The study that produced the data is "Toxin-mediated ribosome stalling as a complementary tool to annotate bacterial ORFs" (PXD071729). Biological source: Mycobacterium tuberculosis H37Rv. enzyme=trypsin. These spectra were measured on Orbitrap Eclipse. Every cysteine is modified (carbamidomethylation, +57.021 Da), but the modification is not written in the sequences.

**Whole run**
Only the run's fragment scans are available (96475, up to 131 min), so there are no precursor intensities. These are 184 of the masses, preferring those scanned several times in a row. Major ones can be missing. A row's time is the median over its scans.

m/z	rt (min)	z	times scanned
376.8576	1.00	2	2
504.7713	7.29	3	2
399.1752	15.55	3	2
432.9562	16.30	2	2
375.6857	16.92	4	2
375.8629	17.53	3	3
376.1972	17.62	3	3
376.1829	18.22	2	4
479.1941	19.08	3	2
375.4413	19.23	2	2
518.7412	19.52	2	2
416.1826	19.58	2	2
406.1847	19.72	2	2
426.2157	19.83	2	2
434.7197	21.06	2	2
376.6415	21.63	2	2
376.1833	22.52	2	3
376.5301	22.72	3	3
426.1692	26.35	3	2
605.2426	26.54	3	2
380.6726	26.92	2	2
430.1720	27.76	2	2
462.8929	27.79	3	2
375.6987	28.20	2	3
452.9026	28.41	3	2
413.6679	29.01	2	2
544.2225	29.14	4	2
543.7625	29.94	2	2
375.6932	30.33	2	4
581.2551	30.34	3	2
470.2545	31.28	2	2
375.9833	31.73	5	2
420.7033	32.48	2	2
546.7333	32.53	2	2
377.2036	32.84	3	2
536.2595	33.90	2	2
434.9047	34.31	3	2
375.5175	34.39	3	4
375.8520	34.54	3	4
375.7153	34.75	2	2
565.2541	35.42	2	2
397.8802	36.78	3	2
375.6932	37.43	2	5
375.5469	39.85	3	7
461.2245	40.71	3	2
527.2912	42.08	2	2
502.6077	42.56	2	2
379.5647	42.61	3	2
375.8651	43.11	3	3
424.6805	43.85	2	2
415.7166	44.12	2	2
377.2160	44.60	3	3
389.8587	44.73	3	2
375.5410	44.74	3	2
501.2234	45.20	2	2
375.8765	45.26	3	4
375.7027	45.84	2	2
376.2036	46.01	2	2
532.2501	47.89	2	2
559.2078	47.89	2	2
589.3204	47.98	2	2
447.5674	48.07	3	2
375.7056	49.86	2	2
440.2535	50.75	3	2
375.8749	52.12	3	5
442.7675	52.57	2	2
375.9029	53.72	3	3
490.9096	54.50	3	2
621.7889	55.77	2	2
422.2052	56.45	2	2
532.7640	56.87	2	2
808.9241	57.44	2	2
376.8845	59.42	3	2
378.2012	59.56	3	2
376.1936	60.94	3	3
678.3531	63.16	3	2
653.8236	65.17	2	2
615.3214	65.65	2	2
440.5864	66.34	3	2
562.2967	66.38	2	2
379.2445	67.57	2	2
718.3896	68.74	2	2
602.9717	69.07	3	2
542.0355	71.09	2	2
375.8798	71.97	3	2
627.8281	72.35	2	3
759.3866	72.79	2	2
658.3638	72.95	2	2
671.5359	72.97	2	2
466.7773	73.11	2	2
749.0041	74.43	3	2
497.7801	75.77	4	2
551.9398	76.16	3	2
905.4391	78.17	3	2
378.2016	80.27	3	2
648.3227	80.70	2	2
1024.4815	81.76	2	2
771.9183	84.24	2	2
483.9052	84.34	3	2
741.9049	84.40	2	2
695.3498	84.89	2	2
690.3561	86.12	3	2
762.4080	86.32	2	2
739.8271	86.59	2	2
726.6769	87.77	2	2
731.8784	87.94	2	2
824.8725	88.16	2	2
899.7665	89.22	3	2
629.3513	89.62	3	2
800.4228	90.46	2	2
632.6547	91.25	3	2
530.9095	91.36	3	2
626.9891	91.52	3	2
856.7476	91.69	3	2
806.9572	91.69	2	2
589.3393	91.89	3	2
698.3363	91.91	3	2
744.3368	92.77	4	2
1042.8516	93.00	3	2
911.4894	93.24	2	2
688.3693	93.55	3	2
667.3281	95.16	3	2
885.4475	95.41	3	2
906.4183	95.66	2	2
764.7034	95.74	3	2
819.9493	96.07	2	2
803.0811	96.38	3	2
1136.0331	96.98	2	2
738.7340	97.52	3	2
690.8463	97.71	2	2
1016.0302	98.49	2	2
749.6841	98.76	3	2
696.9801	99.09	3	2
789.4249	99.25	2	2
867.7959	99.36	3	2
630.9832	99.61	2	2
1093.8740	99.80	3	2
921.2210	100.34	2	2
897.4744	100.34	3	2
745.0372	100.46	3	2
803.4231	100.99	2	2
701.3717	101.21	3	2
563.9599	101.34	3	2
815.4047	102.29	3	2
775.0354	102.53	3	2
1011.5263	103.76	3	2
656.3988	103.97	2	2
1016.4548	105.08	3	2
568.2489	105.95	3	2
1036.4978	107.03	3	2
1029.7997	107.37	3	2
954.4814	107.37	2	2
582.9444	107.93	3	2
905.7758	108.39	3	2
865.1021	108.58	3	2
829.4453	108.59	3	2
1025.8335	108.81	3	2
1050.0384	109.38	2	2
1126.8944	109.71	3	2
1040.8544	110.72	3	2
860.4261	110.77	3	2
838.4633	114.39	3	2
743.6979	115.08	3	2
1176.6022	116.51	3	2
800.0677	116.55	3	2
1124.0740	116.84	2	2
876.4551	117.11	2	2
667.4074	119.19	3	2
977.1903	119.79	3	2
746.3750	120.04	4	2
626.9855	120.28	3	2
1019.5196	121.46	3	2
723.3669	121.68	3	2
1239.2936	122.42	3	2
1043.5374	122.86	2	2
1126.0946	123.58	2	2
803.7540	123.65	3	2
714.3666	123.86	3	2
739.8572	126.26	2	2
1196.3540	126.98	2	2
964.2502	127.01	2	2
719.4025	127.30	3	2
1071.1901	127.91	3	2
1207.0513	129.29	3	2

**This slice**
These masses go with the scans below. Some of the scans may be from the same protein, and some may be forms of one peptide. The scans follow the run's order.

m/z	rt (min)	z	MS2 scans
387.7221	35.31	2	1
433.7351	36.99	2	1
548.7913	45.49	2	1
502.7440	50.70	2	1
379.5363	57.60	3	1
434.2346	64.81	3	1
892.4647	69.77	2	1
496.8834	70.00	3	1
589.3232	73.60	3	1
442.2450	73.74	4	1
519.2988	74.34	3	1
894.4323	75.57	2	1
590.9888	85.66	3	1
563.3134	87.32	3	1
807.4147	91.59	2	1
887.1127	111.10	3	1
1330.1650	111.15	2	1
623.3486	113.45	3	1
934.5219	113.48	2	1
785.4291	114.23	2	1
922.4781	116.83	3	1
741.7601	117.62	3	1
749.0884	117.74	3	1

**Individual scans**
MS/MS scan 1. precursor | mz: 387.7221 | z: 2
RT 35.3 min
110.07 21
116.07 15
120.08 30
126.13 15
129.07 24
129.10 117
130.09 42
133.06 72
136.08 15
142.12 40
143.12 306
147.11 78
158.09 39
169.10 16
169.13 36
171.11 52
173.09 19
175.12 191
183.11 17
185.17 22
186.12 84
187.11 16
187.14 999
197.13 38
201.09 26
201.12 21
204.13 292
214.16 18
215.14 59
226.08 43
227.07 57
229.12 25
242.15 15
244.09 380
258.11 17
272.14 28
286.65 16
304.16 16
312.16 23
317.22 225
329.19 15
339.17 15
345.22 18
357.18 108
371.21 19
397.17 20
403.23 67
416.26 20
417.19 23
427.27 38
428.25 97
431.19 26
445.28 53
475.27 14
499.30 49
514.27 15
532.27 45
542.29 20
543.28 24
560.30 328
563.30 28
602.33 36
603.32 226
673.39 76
Labelled peaks: y1+ at 147.11; y2+ at 204.13; y3+ at 317.22; y4+ at 445.28; y5+ at 560.30; y6+ at 673.39; b2+ at 215.14; y1-H2O+ at 129.10; y1-NH3+ at 130.09; y2-H2O+ at 186.12; y2-NH3+ at 187.11; y4-H2O+ at 427.27; y4-NH3+ at 428.25; y5-H2O+ at 542.29; y5-NH3+ at 543.28; b2-H2O+ at 197.13; b3-H2O+ at 312.16; a2+ at 187.14; int(IG-CO) at 143.12; int(IG) at 171.11; int(LD-CO) at 201.12; int(QI-CO) at 214.16; int(LD) at 229.12; int(QI) at 242.15; int(DQ) at 244.09; int(LDQ) at 357.18
Proposed peptide: TLDQIGK (0.99)

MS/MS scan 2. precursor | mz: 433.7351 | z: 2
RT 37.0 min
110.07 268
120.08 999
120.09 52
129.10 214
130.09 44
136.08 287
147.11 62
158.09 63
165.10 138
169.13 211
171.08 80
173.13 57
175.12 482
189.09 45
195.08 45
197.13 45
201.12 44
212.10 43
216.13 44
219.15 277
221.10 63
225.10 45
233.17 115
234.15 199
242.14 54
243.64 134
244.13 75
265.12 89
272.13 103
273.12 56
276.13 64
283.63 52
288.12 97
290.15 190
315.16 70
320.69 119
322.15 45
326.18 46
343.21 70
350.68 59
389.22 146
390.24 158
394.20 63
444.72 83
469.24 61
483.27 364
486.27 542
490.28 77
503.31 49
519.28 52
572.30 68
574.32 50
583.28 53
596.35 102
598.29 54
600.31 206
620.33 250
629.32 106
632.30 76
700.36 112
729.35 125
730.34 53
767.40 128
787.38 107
Labelled peaks: y1+ at 147.11; y2+ at 234.15; y4+ at 390.24; y5+ at 519.28; y6+ at 620.33; y7+ at 767.40; y1-H2O+ at 129.10; y1-NH3+ at 130.09; y2-H2O+ at 216.13; a2+ at 219.15; int(GVS) at 244.13; int(TEG) at 288.12; imm. F at 120.08
Proposed peptide: VFTEGVSK (0.99)
Probably mixed in: LFQM[Oxidation]HSNKENPVDR, 4+, precursor 433.46. Ions: y1+ at 175.12; y2+ at 290.15; y3+ at 389.22; y4+ at 486.27; y5+ at 600.31; y6+ at 729.35

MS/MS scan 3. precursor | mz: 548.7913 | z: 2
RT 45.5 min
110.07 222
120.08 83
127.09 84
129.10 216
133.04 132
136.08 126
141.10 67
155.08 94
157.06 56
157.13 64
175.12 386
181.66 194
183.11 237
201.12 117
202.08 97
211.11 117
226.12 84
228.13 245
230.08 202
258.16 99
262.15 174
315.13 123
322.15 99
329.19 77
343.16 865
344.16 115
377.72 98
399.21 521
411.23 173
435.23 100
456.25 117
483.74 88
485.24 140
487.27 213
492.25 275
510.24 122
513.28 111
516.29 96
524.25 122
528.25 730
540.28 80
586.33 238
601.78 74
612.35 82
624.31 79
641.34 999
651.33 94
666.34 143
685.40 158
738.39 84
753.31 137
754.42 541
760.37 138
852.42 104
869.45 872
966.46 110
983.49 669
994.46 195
Labelled peaks: y1+ at 175.12; y2+ at 262.15; y3+ at 399.21; y4+ at 528.25; y5+ at 641.34; y6+ at 754.42; y6++ at 377.72; y7+ at 869.45; y7++ at 435.23; y8+ at 983.49; y8++ at 492.25; b2+ at 228.13; b3+ at 343.16; b4+ at 456.25; y4-H2O+ at 510.24; y5-NH3+ at 624.31; y7-NH3+ at 852.42; y8-NH3+ at 966.46; y8-NH3++ at 483.74; b2-NH3+ at 211.11; p-NH3++ at 540.28; int(ND-CO) at 202.08; int(ND) at 230.08; imm. H at 110.07
Proposed peptide: INDLLEHSR (0.99)

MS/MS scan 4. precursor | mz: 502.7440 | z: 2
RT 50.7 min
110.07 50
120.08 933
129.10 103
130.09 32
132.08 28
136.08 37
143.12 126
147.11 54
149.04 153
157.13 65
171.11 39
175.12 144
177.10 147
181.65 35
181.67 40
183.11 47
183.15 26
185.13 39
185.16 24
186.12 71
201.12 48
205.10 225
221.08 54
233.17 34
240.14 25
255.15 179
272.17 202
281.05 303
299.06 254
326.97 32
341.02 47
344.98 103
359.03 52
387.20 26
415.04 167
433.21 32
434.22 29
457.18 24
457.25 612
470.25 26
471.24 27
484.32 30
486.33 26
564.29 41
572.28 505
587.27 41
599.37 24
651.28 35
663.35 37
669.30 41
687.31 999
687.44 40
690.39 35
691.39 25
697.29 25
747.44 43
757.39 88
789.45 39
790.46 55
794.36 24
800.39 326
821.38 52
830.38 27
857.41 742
Labelled peaks: y1+ at 175.12; y2+ at 272.17; y4+ at 457.25; y5+ at 572.28; y6+ at 687.31; y7+ at 800.39; y8+ at 857.41; b2+ at 205.10; b4+ at 433.21; y2-NH3+ at 255.15; y6-H2O+ at 669.30; a2+ at 177.10; int(GL-CO) at 143.12; int(GL) at 171.11; imm. F at 120.08
Proposed peptide: FGLDDGQPR (0.99)

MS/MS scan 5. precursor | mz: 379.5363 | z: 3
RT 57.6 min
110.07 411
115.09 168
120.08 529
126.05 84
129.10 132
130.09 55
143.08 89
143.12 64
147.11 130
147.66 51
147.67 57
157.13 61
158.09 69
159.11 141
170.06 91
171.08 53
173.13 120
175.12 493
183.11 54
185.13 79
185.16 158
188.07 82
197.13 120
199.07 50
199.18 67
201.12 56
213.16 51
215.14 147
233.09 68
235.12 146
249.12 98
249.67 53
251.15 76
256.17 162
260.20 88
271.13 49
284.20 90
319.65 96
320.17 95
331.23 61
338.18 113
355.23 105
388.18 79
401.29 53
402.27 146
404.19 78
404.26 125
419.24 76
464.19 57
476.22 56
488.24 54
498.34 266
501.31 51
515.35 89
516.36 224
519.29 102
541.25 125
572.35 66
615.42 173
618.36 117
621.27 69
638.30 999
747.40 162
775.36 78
Labelled peaks: y1+ at 175.12; y3+ at 404.26; y4+ at 519.29; y5+ at 618.36; y6+ at 747.40; y1-NH3+ at 158.09; a2+ at 249.12; imm. F at 120.08
Proposed peptide: FEIEVDTKR (0.99)
Probably mixed in: ESVILSLHPHNDR, 4+, precursor 379.95. Ions: y3+ at 404.19; y4+ at 541.25; y5+ at 638.30; y6+ at 775.36

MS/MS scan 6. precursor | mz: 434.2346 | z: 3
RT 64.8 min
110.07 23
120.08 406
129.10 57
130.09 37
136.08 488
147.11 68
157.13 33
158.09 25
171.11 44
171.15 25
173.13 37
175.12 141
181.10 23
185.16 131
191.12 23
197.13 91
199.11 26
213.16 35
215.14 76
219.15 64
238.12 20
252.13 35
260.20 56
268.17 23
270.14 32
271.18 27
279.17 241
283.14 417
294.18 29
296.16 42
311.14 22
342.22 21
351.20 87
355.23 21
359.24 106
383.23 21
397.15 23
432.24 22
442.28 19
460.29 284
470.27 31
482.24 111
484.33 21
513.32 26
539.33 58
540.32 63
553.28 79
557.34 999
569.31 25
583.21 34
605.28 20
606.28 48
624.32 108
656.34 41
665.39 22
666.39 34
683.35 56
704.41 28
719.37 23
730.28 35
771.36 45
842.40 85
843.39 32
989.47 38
Labelled peaks: y1+ at 147.11; y2+ at 260.20; y4+ at 432.24; y5+ at 569.31; y6+ at 656.34; y7+ at 771.36; y8+ at 842.40; y9+ at 989.47; b2+ at 213.16; y1-H2O+ at 129.10; y1-NH3+ at 130.09; a2+ at 185.16; imm. H at 110.07; imm. F at 120.08
Proposed peptide: LVVFADSHGDLK (0.99)

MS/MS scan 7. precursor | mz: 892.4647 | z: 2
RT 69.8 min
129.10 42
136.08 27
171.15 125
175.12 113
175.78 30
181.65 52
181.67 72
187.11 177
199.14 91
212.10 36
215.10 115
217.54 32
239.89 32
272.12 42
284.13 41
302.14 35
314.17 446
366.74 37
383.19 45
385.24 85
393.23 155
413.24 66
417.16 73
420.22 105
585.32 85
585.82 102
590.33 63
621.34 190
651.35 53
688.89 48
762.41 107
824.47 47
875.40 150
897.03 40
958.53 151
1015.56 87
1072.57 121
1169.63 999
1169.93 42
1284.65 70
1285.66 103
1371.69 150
Labelled peaks: y1+ at 175.12; y4+ at 420.22; y6+ at 590.33; y8+ at 762.41; y10+ at 958.53; y11+ at 1015.56; y12+ at 1072.57; y13+ at 1169.63; y13++ at 585.32; y14+ at 1284.65; y15+ at 1371.69; b2+ at 199.14; b3+ at 314.17; b4+ at 413.24; a2+ at 171.15; a4+ at 385.24; int(VS) at 187.11; int(PGG) at 212.10; int(VD) at 215.10; int(DVSD) at 417.16; y13++ isotope at 585.82; y14+ isotope at 1285.66
Proposed peptide: VVDVSDPGGPVTAAVSTGR (0.99)

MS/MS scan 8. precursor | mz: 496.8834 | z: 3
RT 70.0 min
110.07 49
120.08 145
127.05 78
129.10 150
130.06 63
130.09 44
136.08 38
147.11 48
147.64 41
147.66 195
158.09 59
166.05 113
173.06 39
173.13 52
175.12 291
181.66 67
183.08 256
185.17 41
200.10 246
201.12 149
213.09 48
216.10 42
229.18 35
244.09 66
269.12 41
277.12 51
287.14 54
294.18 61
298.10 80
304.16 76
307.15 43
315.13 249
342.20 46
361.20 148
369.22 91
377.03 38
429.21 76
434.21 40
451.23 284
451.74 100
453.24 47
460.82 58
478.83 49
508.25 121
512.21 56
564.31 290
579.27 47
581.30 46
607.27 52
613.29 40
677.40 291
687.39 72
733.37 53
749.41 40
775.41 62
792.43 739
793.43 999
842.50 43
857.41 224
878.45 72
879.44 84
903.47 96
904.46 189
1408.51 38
Labelled peaks: y1+ at 175.12; y2+ at 361.20; y4+ at 613.29; y4++ at 307.15; y6+ at 857.41; y6++ at 429.21; b2+ at 173.06; y1-NH3+ at 158.09; imm. H at 110.07; imm. F at 120.08
Proposed peptide: GDEVACPFHDWR (0.90)
Probably mixed in: AQDLLFER, 2+, precursor 496.26. Ions: b2+ at 200.10; y2+ at 304.16; b3+ at 315.13; y3+ at 451.23; y4+ at 564.31; y5+ at 677.40; y6+ at 792.43

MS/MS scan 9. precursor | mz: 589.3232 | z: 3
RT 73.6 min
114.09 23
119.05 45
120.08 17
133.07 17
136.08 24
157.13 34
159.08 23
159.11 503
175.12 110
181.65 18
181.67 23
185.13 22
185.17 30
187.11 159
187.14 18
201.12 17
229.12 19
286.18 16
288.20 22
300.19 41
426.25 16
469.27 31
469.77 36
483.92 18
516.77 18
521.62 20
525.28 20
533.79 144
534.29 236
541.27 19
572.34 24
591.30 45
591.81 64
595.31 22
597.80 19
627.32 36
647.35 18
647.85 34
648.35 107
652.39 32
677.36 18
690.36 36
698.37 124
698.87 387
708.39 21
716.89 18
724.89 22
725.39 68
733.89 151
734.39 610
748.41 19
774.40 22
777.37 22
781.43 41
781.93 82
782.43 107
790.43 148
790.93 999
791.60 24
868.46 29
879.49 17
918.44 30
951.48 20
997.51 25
Labelled peaks: y1+ at 175.12; y2+ at 288.20; y5+ at 652.39; y6+ at 781.43; y7++ at 469.27; y8++ at 533.79; y9++ at 591.30; y10++ at 647.85; y11++ at 698.37; y12++ at 733.89; y13++ at 790.43; b2+ at 187.11; b3+ at 300.19; b12++ at 690.36; y8-NH3++ at 525.28; y12-H2O++ at 724.89; y12-NH3++ at 725.39; y13-NH3++ at 781.93; a2+ at 159.11; int(LAT) at 286.18; y7++ isotope at 469.77; y9++ isotope at 591.81; y13-NH3++ isotope at 782.43
Proposed peptide: SVLATLDEREHQVIR (0.99)

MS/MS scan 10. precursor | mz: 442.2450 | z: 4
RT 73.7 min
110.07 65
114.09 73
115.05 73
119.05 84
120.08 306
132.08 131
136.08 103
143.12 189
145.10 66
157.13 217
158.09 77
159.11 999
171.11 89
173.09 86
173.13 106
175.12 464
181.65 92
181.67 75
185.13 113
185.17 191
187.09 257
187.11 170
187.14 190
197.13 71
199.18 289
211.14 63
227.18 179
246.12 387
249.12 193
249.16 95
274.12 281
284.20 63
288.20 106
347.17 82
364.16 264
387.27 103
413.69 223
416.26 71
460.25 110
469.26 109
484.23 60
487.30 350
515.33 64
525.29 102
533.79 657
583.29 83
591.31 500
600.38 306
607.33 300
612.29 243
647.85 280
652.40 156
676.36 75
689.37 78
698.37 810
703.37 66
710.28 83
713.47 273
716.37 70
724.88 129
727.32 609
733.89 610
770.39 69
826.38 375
Same neutral mass as scan 9, at another charge and at about the same time. Recurring here: scan 9's y2+, y5+, y7++, y8++, y9++, y10++, y11++ and y12++.
Labelled peaks: y1+ at 175.12; y2+ at 288.20; y3+ at 387.27; y4+ at 515.33; y5+ at 652.40; y7++ at 469.26; y8++ at 533.79; y9++ at 591.31; y10++ at 647.85; y11++ at 698.37; y12++ at 733.89; b2+ at 187.11; y1-NH3+ at 158.09; y8-NH3++ at 525.29; y11-H2O++ at 689.37; y12-H2O++ at 724.88; a2+ at 159.11; int(AT-CO) at 145.10; int(LA-CO) at 157.13; int(AT) at 173.09; int(LA) at 185.13; int(VLA) at 284.20; imm. H at 110.07
Proposed peptide: SVLATLDEREHQVIR (0.99)

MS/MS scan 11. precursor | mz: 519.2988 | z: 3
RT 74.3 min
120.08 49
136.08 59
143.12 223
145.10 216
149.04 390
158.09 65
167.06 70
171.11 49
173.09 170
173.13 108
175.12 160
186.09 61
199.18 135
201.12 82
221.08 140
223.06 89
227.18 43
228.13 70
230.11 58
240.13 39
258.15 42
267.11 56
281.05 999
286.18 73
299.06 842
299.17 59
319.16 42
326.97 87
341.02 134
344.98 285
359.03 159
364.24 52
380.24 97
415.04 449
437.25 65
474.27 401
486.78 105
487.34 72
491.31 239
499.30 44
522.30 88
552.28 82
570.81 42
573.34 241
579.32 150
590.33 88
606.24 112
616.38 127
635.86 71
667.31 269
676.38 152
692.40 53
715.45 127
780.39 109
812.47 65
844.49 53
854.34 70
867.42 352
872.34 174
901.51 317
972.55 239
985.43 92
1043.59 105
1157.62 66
Labelled peaks: y1+ at 175.12; y4+ at 487.34; y5+ at 616.38; y6+ at 715.45; y7+ at 844.49; y8+ at 901.51; y9+ at 972.55; y9++ at 486.78; y10+ at 1043.59; y10++ at 522.30; y11+ at 1157.62; y11++ at 579.32; y12++ at 635.86; y13++ at 692.40; b2+ at 173.09; b3+ at 286.18; y1-NH3+ at 158.09; y11-NH3++ at 570.81; a2+ at 145.10; int(LNA) at 299.17
Proposed peptide: TALLNAAGEVELAKR (0.99)
Probably mixed in: GLSLDDVYR, 2+, precursor 519.27. Ions: b2+ at 171.11; b3+ at 258.15; y3+ at 437.25; y4+ at 552.28; y5+ at 667.31; y6+ at 780.39; y7+ at 867.42

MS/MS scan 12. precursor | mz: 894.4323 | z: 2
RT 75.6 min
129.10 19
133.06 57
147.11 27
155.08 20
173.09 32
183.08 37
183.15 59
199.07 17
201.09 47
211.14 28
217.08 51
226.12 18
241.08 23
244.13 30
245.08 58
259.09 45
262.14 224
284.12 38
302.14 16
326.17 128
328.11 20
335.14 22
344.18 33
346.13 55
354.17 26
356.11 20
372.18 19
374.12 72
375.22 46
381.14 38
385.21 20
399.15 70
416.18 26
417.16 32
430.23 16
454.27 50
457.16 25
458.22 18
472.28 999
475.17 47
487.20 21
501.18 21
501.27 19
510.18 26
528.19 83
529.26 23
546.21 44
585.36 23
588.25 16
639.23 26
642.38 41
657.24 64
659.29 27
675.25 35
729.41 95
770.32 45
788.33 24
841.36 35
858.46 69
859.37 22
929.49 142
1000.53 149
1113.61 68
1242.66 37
Labelled peaks: y1+ at 147.11; y2+ at 262.14; y3+ at 375.22; y4+ at 472.28; y5+ at 585.36; y6+ at 642.38; y7+ at 729.41; y8+ at 858.46; y9+ at 929.49; y10+ at 1000.53; y11+ at 1113.61; y12+ at 1242.66; b2+ at 201.09; b3+ at 302.14; b4+ at 417.16; b5+ at 546.21; b6+ at 675.25; b7+ at 788.33; b8+ at 859.37; y1-H2O+ at 129.10; y2-H2O+ at 244.13; y4-H2O+ at 454.27; b2-H2O+ at 183.08; b3-H2O+ at 284.12; b4-H2O+ at 399.15; b5-H2O+ at 528.19; b6-H2O+ at 657.24; b7-H2O+ at 770.32; b8-H2O+ at 841.36; a2+ at 173.09; int(IP-CO) at 183.15; int(TD-H2O) at 199.07; int(IP) at 211.14; int(TD) at 217.08; int(EE-H2O) at 241.08; int(DE) at 245.08; int(EE) at 259.09; int(PID) at 326.17; int(TDE-H2O) at 328.11; int(TDE) at 346.13; int(EEL-H2O) at 354.17; int(DEE-H2O) at 356.11; int(EEL) at 372.18; int(DEE) at 374.12; int(ELAA) at 385.21; int(TDEE) at 475.17; int(DEEL) at 487.20
Proposed peptide: EATDEELAAESGIPIDK (0.99)

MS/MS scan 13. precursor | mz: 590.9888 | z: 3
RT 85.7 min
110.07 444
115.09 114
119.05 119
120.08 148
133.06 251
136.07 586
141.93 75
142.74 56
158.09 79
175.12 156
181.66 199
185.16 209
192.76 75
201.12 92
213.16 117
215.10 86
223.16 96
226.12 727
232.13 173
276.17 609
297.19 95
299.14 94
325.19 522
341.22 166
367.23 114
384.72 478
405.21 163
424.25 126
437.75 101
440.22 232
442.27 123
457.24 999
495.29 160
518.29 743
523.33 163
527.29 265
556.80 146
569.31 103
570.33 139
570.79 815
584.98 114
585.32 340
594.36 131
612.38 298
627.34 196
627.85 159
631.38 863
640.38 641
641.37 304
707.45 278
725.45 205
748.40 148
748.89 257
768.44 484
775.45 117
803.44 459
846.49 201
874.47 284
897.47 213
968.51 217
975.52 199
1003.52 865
Labelled peaks: y1+ at 175.12; y2+ at 276.17; y3+ at 405.21; y4+ at 518.29; y5+ at 631.38; y6+ at 768.44; y6++ at 384.72; y7+ at 897.47; y8+ at 968.51; b5+ at 527.29; b6+ at 640.38; b7+ at 803.44; b8+ at 874.47; b8++ at 437.75; b9+ at 1003.52; b10++ at 570.79; b11++ at 627.34; b13++ at 748.40; y1-NH3+ at 158.09; a7+ at 775.45; a8+ at 846.49; p-H2O+++ at 584.98; p-NH3+++ at 585.32; imm. H at 110.07; imm. Y at 136.07
Proposed peptide: RIEAGLYAEHLLETR (0.99)

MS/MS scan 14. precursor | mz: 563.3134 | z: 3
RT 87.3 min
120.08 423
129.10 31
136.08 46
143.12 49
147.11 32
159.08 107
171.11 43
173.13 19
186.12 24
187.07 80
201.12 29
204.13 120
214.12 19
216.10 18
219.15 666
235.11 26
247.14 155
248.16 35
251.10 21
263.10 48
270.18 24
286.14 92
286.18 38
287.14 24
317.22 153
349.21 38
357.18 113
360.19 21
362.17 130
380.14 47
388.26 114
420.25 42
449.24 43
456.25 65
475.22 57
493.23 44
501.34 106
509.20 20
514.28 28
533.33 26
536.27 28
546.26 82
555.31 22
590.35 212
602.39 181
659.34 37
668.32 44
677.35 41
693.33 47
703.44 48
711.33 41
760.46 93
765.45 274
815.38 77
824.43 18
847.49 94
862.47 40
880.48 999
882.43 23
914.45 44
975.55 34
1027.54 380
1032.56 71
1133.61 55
Labelled peaks: y1+ at 147.11; y2+ at 248.16; y3+ at 349.21; y4+ at 420.25; y5+ at 533.33; y6+ at 590.35; y7+ at 703.44; y8+ at 760.46; y9+ at 847.49; y11+ at 975.55; y12+ at 1032.56; y13+ at 1133.61; b2+ at 187.07; b3+ at 286.14; b4+ at 357.18; b5+ at 456.25; b6+ at 555.31; y1-H2O+ at 129.10; a2+ at 159.08; int(TGG) at 216.10; int(VAV) at 270.18; int(LAT) at 286.18
Proposed peptide: DAVAVVTGGASGLGLATTK (0.99)
Probably mixed in: VFDYTLAIGK, 2+, precursor 563.81. Ions: y2+ at 204.13; b2+ at 247.14; y3+ at 317.22; b3+ at 362.17; y4+ at 388.26; y5+ at 501.34; y6+ at 602.39; y7+ at 765.45; y8+ at 880.48; y9+ at 1027.54

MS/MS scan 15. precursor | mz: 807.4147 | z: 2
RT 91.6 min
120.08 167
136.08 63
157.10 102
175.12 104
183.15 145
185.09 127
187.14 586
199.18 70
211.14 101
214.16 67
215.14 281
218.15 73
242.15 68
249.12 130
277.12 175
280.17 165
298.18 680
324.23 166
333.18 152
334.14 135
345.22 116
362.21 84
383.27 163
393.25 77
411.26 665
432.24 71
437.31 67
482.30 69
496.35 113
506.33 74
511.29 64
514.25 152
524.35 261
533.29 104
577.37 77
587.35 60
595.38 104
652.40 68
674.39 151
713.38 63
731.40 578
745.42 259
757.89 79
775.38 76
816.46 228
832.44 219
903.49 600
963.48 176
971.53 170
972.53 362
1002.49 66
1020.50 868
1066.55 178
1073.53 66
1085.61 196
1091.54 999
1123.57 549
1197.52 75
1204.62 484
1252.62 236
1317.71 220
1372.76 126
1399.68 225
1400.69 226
Labelled peaks: y1+ at 175.12; y3+ at 345.22; y5+ at 587.35; y6+ at 674.39; y7+ at 745.42; y8+ at 816.46; y9+ at 903.49; y10+ at 1066.55; y11+ at 1123.57; y12+ at 1252.62; y13+ at 1399.68; b2+ at 215.14; b3+ at 362.21; a2+ at 187.14; int(FEG) at 334.14; imm. F at 120.08; imm. Y at 136.08; y13+ isotope at 1400.69
Proposed peptide: TIFEGYSAASIEGIR (0.99)
Probably mixed in: SPILLAGMTPTTVDAK, 2+, precursor 807.94. Ions: b2+ at 185.09; y2+ at 218.15; b3+ at 298.18; y3+ at 333.18; b4+ at 411.26; y4+ at 432.24; b5+ at 524.35; y5+ at 533.29; b6+ at 595.38; b7+ at 652.40; y7+ at 731.40; y8+ at 832.44; y9+ at 963.48; y10+ at 1020.50; y11+ at 1091.54; y12+ at 1204.62; y13+ at 1317.71

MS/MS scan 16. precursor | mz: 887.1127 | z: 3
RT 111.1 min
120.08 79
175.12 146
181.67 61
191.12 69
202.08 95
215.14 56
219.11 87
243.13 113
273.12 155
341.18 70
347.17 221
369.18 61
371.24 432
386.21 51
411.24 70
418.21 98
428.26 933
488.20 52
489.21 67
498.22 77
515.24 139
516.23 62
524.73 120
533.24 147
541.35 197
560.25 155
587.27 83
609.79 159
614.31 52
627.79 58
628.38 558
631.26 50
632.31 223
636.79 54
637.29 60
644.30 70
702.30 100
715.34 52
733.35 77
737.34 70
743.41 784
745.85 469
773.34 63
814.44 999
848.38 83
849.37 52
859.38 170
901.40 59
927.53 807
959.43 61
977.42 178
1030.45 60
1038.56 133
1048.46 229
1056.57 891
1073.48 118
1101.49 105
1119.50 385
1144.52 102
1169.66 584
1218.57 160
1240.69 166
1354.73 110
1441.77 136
Labelled peaks: y1+ at 175.12; y3+ at 371.24; y4+ at 428.26; y5+ at 541.35; y6+ at 628.38; y7+ at 743.41; y8+ at 814.44; y9+ at 927.53; y10+ at 1056.57; y11+ at 1169.66; y12+ at 1240.69; y13+ at 1354.73; y14+ at 1441.77; b2+ at 219.11; b3+ at 347.17; b4+ at 418.21; b5+ at 533.24; b6+ at 632.31; b7+ at 733.35; b8+ at 848.38; b9+ at 977.42; b10+ at 1048.46; b11+ at 1119.50; b12+ at 1218.57; y4-NH3+ at 411.24; y10-H2O+ at 1038.56; b7-H2O+ at 715.34; b10-H2O+ at 1030.45; b11-H2O+ at 1101.49; a2+ at 191.12; int(SN) at 202.08; int(LE-CO) at 215.14; int(LE) at 243.13; int(SNA) at 273.12; int(SNAL) at 386.21; imm. F at 120.08
Proposed peptide: FAQADVTDEAAVSNALELADSLGPVR (0.99)

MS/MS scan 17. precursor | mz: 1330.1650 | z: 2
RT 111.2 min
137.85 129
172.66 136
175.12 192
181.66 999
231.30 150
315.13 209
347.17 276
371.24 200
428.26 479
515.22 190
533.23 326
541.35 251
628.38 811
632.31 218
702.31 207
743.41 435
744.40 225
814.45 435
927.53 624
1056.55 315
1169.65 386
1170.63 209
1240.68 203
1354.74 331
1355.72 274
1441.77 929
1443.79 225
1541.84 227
The same neutral mass as scan 16, at another charge and at about the same time. The peaks in common include scan 16's y7+, y8+, y9+, y10+, y11+, y12+, y13+ and y14+.
Labelled peaks: y1+ at 175.12; y3+ at 371.24; y4+ at 428.26; y5+ at 541.35; y6+ at 628.38; y7+ at 743.41; y8+ at 814.45; y9+ at 927.53; y10+ at 1056.55; y11+ at 1169.65; y12+ at 1240.68; y13+ at 1354.74; y14+ at 1441.77; b3+ at 347.17; b5+ at 533.23; b6+ at 632.31; b5-H2O+ at 515.22; int(QAD) at 315.13
Proposed peptide: FAQADVTDEAAVSNALELADSLGPVR (0.99)

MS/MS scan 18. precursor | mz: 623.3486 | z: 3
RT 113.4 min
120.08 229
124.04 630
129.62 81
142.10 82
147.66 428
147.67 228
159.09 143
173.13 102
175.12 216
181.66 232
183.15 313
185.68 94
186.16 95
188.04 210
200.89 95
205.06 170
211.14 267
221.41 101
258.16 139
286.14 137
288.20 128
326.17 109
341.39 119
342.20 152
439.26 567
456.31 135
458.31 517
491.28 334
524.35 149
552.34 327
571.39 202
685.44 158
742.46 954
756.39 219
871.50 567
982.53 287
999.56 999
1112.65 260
Labelled peaks: y1+ at 175.12; y2+ at 288.20; y4+ at 458.31; y5+ at 571.39; y6+ at 685.44; y7+ at 742.46; y8+ at 871.50; y9+ at 999.56; y10+ at 1112.65; b2+ at 205.06; b7+ at 756.39; y9-NH3+ at 982.53; y9-H2O++ at 491.28; int(PL-CO) at 183.15; int(PL) at 211.14; int(LLD) at 342.20; int(PLLD) at 439.26; int(PLLDL) at 552.34
Proposed peptide: GM[Oxidation]PLLDLIQEGNLGLIR (0.99)

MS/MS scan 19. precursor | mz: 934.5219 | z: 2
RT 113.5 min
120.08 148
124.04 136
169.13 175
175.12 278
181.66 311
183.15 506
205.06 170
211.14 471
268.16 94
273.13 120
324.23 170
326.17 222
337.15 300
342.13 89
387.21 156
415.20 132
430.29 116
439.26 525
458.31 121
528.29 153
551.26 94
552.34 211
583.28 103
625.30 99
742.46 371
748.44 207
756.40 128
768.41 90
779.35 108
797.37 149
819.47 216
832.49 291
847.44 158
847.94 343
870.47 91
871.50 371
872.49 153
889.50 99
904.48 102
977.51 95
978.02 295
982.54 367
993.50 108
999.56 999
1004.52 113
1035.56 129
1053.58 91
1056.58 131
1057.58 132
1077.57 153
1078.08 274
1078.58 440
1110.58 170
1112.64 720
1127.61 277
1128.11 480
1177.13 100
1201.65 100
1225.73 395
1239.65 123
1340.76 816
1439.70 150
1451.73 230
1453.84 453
Same neutral mass as scan 18, at another charge and at about the same time. The peaks in common include that scan's b2+, b7+, y1+, y4+, y7+, y8+, y9+ and y10+.
Labelled peaks: y1+ at 175.12; y4+ at 458.31; y7+ at 742.46; y8+ at 871.50; y9+ at 999.56; y10+ at 1112.64; y11+ at 1225.73; y12+ at 1340.76; y13+ at 1453.84; y15++ at 832.49; b2+ at 205.06; b4+ at 415.20; b5+ at 528.29; b7+ at 756.40; y9-NH3+ at 982.54; b6-H2O+ at 625.30; a4+ at 387.21; int(PLL) at 324.23; int(PLLD) at 439.26; int(PLLDL) at 552.34
Proposed peptide: GM[Oxidation]PLLDLIQEGNLGLIR (0.99)
Probably mixed in: ASALEESNYTAITPDEGAYAFEALLR, 3+, precursor 934.79. Ions: y6+ at 748.44; y7+ at 819.47; y9+ at 1053.58; y11+ at 1239.65; y13+ at 1451.73

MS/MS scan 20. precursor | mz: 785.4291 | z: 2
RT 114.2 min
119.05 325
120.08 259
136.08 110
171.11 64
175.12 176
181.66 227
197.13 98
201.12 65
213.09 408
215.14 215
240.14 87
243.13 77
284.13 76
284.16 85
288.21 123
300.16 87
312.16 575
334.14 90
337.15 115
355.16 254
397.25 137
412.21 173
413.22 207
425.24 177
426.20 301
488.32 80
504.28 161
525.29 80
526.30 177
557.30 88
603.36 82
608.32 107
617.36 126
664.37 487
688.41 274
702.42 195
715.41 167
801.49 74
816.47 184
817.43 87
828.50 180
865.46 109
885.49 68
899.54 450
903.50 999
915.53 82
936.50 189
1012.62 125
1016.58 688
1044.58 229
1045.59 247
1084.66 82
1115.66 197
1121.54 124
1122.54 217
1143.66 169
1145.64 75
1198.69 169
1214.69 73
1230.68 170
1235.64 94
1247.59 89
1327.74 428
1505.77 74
Labelled peaks: y1+ at 175.12; y2+ at 288.21; y4+ at 504.28; y5+ at 617.36; y6+ at 688.41; y7+ at 816.47; y8+ at 903.50; y9+ at 1016.58; y10+ at 1115.66; y11+ at 1230.68; y12+ at 1327.74; y12++ at 664.37; b2+ at 243.13; y8-H2O+ at 885.49; a2+ at 215.14; int(PDV) at 312.16; int(IPDV) at 425.24
Proposed peptide: EIPDVISQALSELR (0.99)

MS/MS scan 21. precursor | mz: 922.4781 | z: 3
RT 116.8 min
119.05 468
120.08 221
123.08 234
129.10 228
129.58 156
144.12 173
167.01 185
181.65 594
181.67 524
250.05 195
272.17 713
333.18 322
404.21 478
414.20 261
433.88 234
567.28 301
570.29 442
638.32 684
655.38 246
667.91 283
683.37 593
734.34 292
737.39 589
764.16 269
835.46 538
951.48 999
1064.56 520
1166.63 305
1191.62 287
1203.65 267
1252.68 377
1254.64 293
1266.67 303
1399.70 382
Labelled peaks: no ion series assigned
Proposed peptide: unidentified

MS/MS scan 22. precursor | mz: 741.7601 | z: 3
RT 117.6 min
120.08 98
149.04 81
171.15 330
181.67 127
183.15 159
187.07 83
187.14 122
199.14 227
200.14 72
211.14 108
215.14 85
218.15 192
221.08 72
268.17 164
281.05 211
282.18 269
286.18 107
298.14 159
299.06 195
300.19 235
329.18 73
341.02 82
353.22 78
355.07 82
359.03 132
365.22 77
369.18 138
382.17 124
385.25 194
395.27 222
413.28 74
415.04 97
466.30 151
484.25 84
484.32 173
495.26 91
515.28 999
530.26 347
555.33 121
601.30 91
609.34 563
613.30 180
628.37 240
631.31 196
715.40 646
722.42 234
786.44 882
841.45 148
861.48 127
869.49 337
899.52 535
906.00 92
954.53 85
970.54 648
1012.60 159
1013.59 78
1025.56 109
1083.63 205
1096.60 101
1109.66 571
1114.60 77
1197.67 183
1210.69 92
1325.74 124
Labelled peaks: y2+ at 218.15; y5+ at 515.28; y6+ at 628.37; y7+ at 715.40; y8+ at 786.44; y9+ at 899.52; y10+ at 1012.60; y11+ at 1109.66; y11++ at 555.33; y13+ at 1325.74; y18++ at 906.00; b2+ at 199.14; b3+ at 300.19; b4+ at 413.28; b5+ at 484.32; b11+ at 1114.60; y2-H2O+ at 200.14; y3-H2O+ at 329.18; y17-H2O++ at 861.48; b3-H2O+ at 282.18; b4-H2O+ at 395.27; b5-H2O+ at 466.30; b11-H2O+ at 1096.60; a2+ at 171.15; int(PL-CO) at 183.15; int(TI-CO) at 187.14; int(PL) at 211.14; int(TI) at 215.14; int(PGL) at 268.17; int(TIA) at 286.18; int(PAE) at 298.14; int(PAEA) at 369.18; int(VTIA) at 385.25; int(PGLFD) at 530.26; int(PGLFDT) at 631.31; imm. F at 120.08
Proposed peptide: VVTIAPGLFDTPLLASLPAEAK (0.99)
Probably mixed in: EGVNLTFLPFFAK, 2+, precursor 741.91. Ions: b2+ at 187.07; y3+ at 365.22; y5+ at 609.34; y6+ at 722.42; y7+ at 869.49; y8+ at 970.54; y9+ at 1083.63; y10+ at 1197.67

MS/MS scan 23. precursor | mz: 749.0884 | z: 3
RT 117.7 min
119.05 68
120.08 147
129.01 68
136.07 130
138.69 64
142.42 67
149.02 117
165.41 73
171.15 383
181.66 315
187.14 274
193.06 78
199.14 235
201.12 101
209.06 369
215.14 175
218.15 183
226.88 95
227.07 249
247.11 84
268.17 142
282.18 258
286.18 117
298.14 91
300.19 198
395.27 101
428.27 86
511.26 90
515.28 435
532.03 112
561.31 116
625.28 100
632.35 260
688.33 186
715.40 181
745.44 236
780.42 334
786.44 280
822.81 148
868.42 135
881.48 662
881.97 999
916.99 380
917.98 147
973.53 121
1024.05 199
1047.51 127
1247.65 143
Labelled peaks: y2+ at 218.15; y5+ at 515.28; y7+ at 715.40; y8+ at 786.44; y17++ at 881.48; y18++ at 916.99; y19++ at 973.53; y20++ at 1024.05; b2+ at 199.14; b3+ at 300.19; y2-NH3+ at 201.12; b3-H2O+ at 282.18; b4-H2O+ at 395.27; a2+ at 171.15; int(TI-CO) at 187.14; int(TI) at 215.14; int(PGL) at 268.17; int(TIA) at 286.18; int(PAE) at 298.14; imm. F at 120.08; y17++ isotope at 881.97
Proposed peptide: VVTIAPGLFDTPLLASLPAEAK with a sodium ion in place of a proton (+21.982 Da) (unlocalised) (0.40)

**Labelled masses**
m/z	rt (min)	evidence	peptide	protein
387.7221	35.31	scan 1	TLDQIGK	sigB
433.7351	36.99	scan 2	VFTEGVSK	kshA
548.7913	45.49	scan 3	INDLLEHSR	sigB
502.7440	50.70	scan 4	FGLDDGQPR	sigB
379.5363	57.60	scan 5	FEIEVDTKR	kshA
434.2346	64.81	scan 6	LVVFADSHGDLK	kshA
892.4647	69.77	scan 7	VVDVSDPGGPVTAAVSTGR	enc
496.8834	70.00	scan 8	GDEVACPFHDWR	kshA
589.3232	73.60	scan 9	SVLATLDEREHQVIR	sigB
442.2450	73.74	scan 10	SVLATLDEREHQVIR	sigB
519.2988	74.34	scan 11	TALLNAAGEVELAKR	sigB
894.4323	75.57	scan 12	EATDEELAAESGIPIDK	sigB
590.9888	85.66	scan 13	RIEAGLYAEHLLETR	sigB
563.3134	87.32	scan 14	DAVAVVTGGASGLGLATTK	Rv1144
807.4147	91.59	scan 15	TIFEGYSAASIEGIR	enc
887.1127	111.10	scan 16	FAQADVTDEAAVSNALELADSLGPVR	Rv1144
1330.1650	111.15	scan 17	FAQADVTDEAAVSNALELADSLGPVR	Rv1144
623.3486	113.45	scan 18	GM[Oxidation]PLLDLIQEGNLGLIR	sigB
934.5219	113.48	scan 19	GM[Oxidation]PLLDLIQEGNLGLIR	sigB
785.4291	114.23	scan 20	EIPDVISQALSELR	enc
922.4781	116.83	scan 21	not assigned	-
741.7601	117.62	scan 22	VVTIAPGLFDTPLLASLPAEAK	Rv1144
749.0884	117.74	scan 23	VVTIAPGLFDTPLLASLPAEAK plus a sodium ion in place of a proton (+21.982 Da), site not determined (only a guess)	Rv1144, if the peptide is right

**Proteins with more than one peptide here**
- Scans 1, 3, 4, 9, 10, 11, 12, 13, 18 and 19: 8 peptides of RNA polymerase sigma factor SigB (sigB, P9WGI5). These scans cover residues 37-65, 109-125, 188-213, 257-271 and 274-289 of its 323 residues.
- Scans 2, 5, 6 and 8: 4 peptides of 3-ketosteroid-9-alpha-monooxygenase, oxygenase component (kshA, P71875). These scans cover residues 50-61, 81-92, 292-299 and 351-359 of its 386 residues.
- Scans 7, 15 and 20: 3 peptides of Type 1 encapsulin shell protein (enc, I6WZG6). These scans cover residues 36-54, 118-132 and 148-161 of its 265 residues.
- Scans 14, 16, 17 and 22: 3 peptides of Uncharacterized oxidoreductase Rv1144 (Rv1144, P9WGQ7). These scans cover residues 5-23, 52-77 and 181-202 of its 250 residues. Scan 23 may belong here too.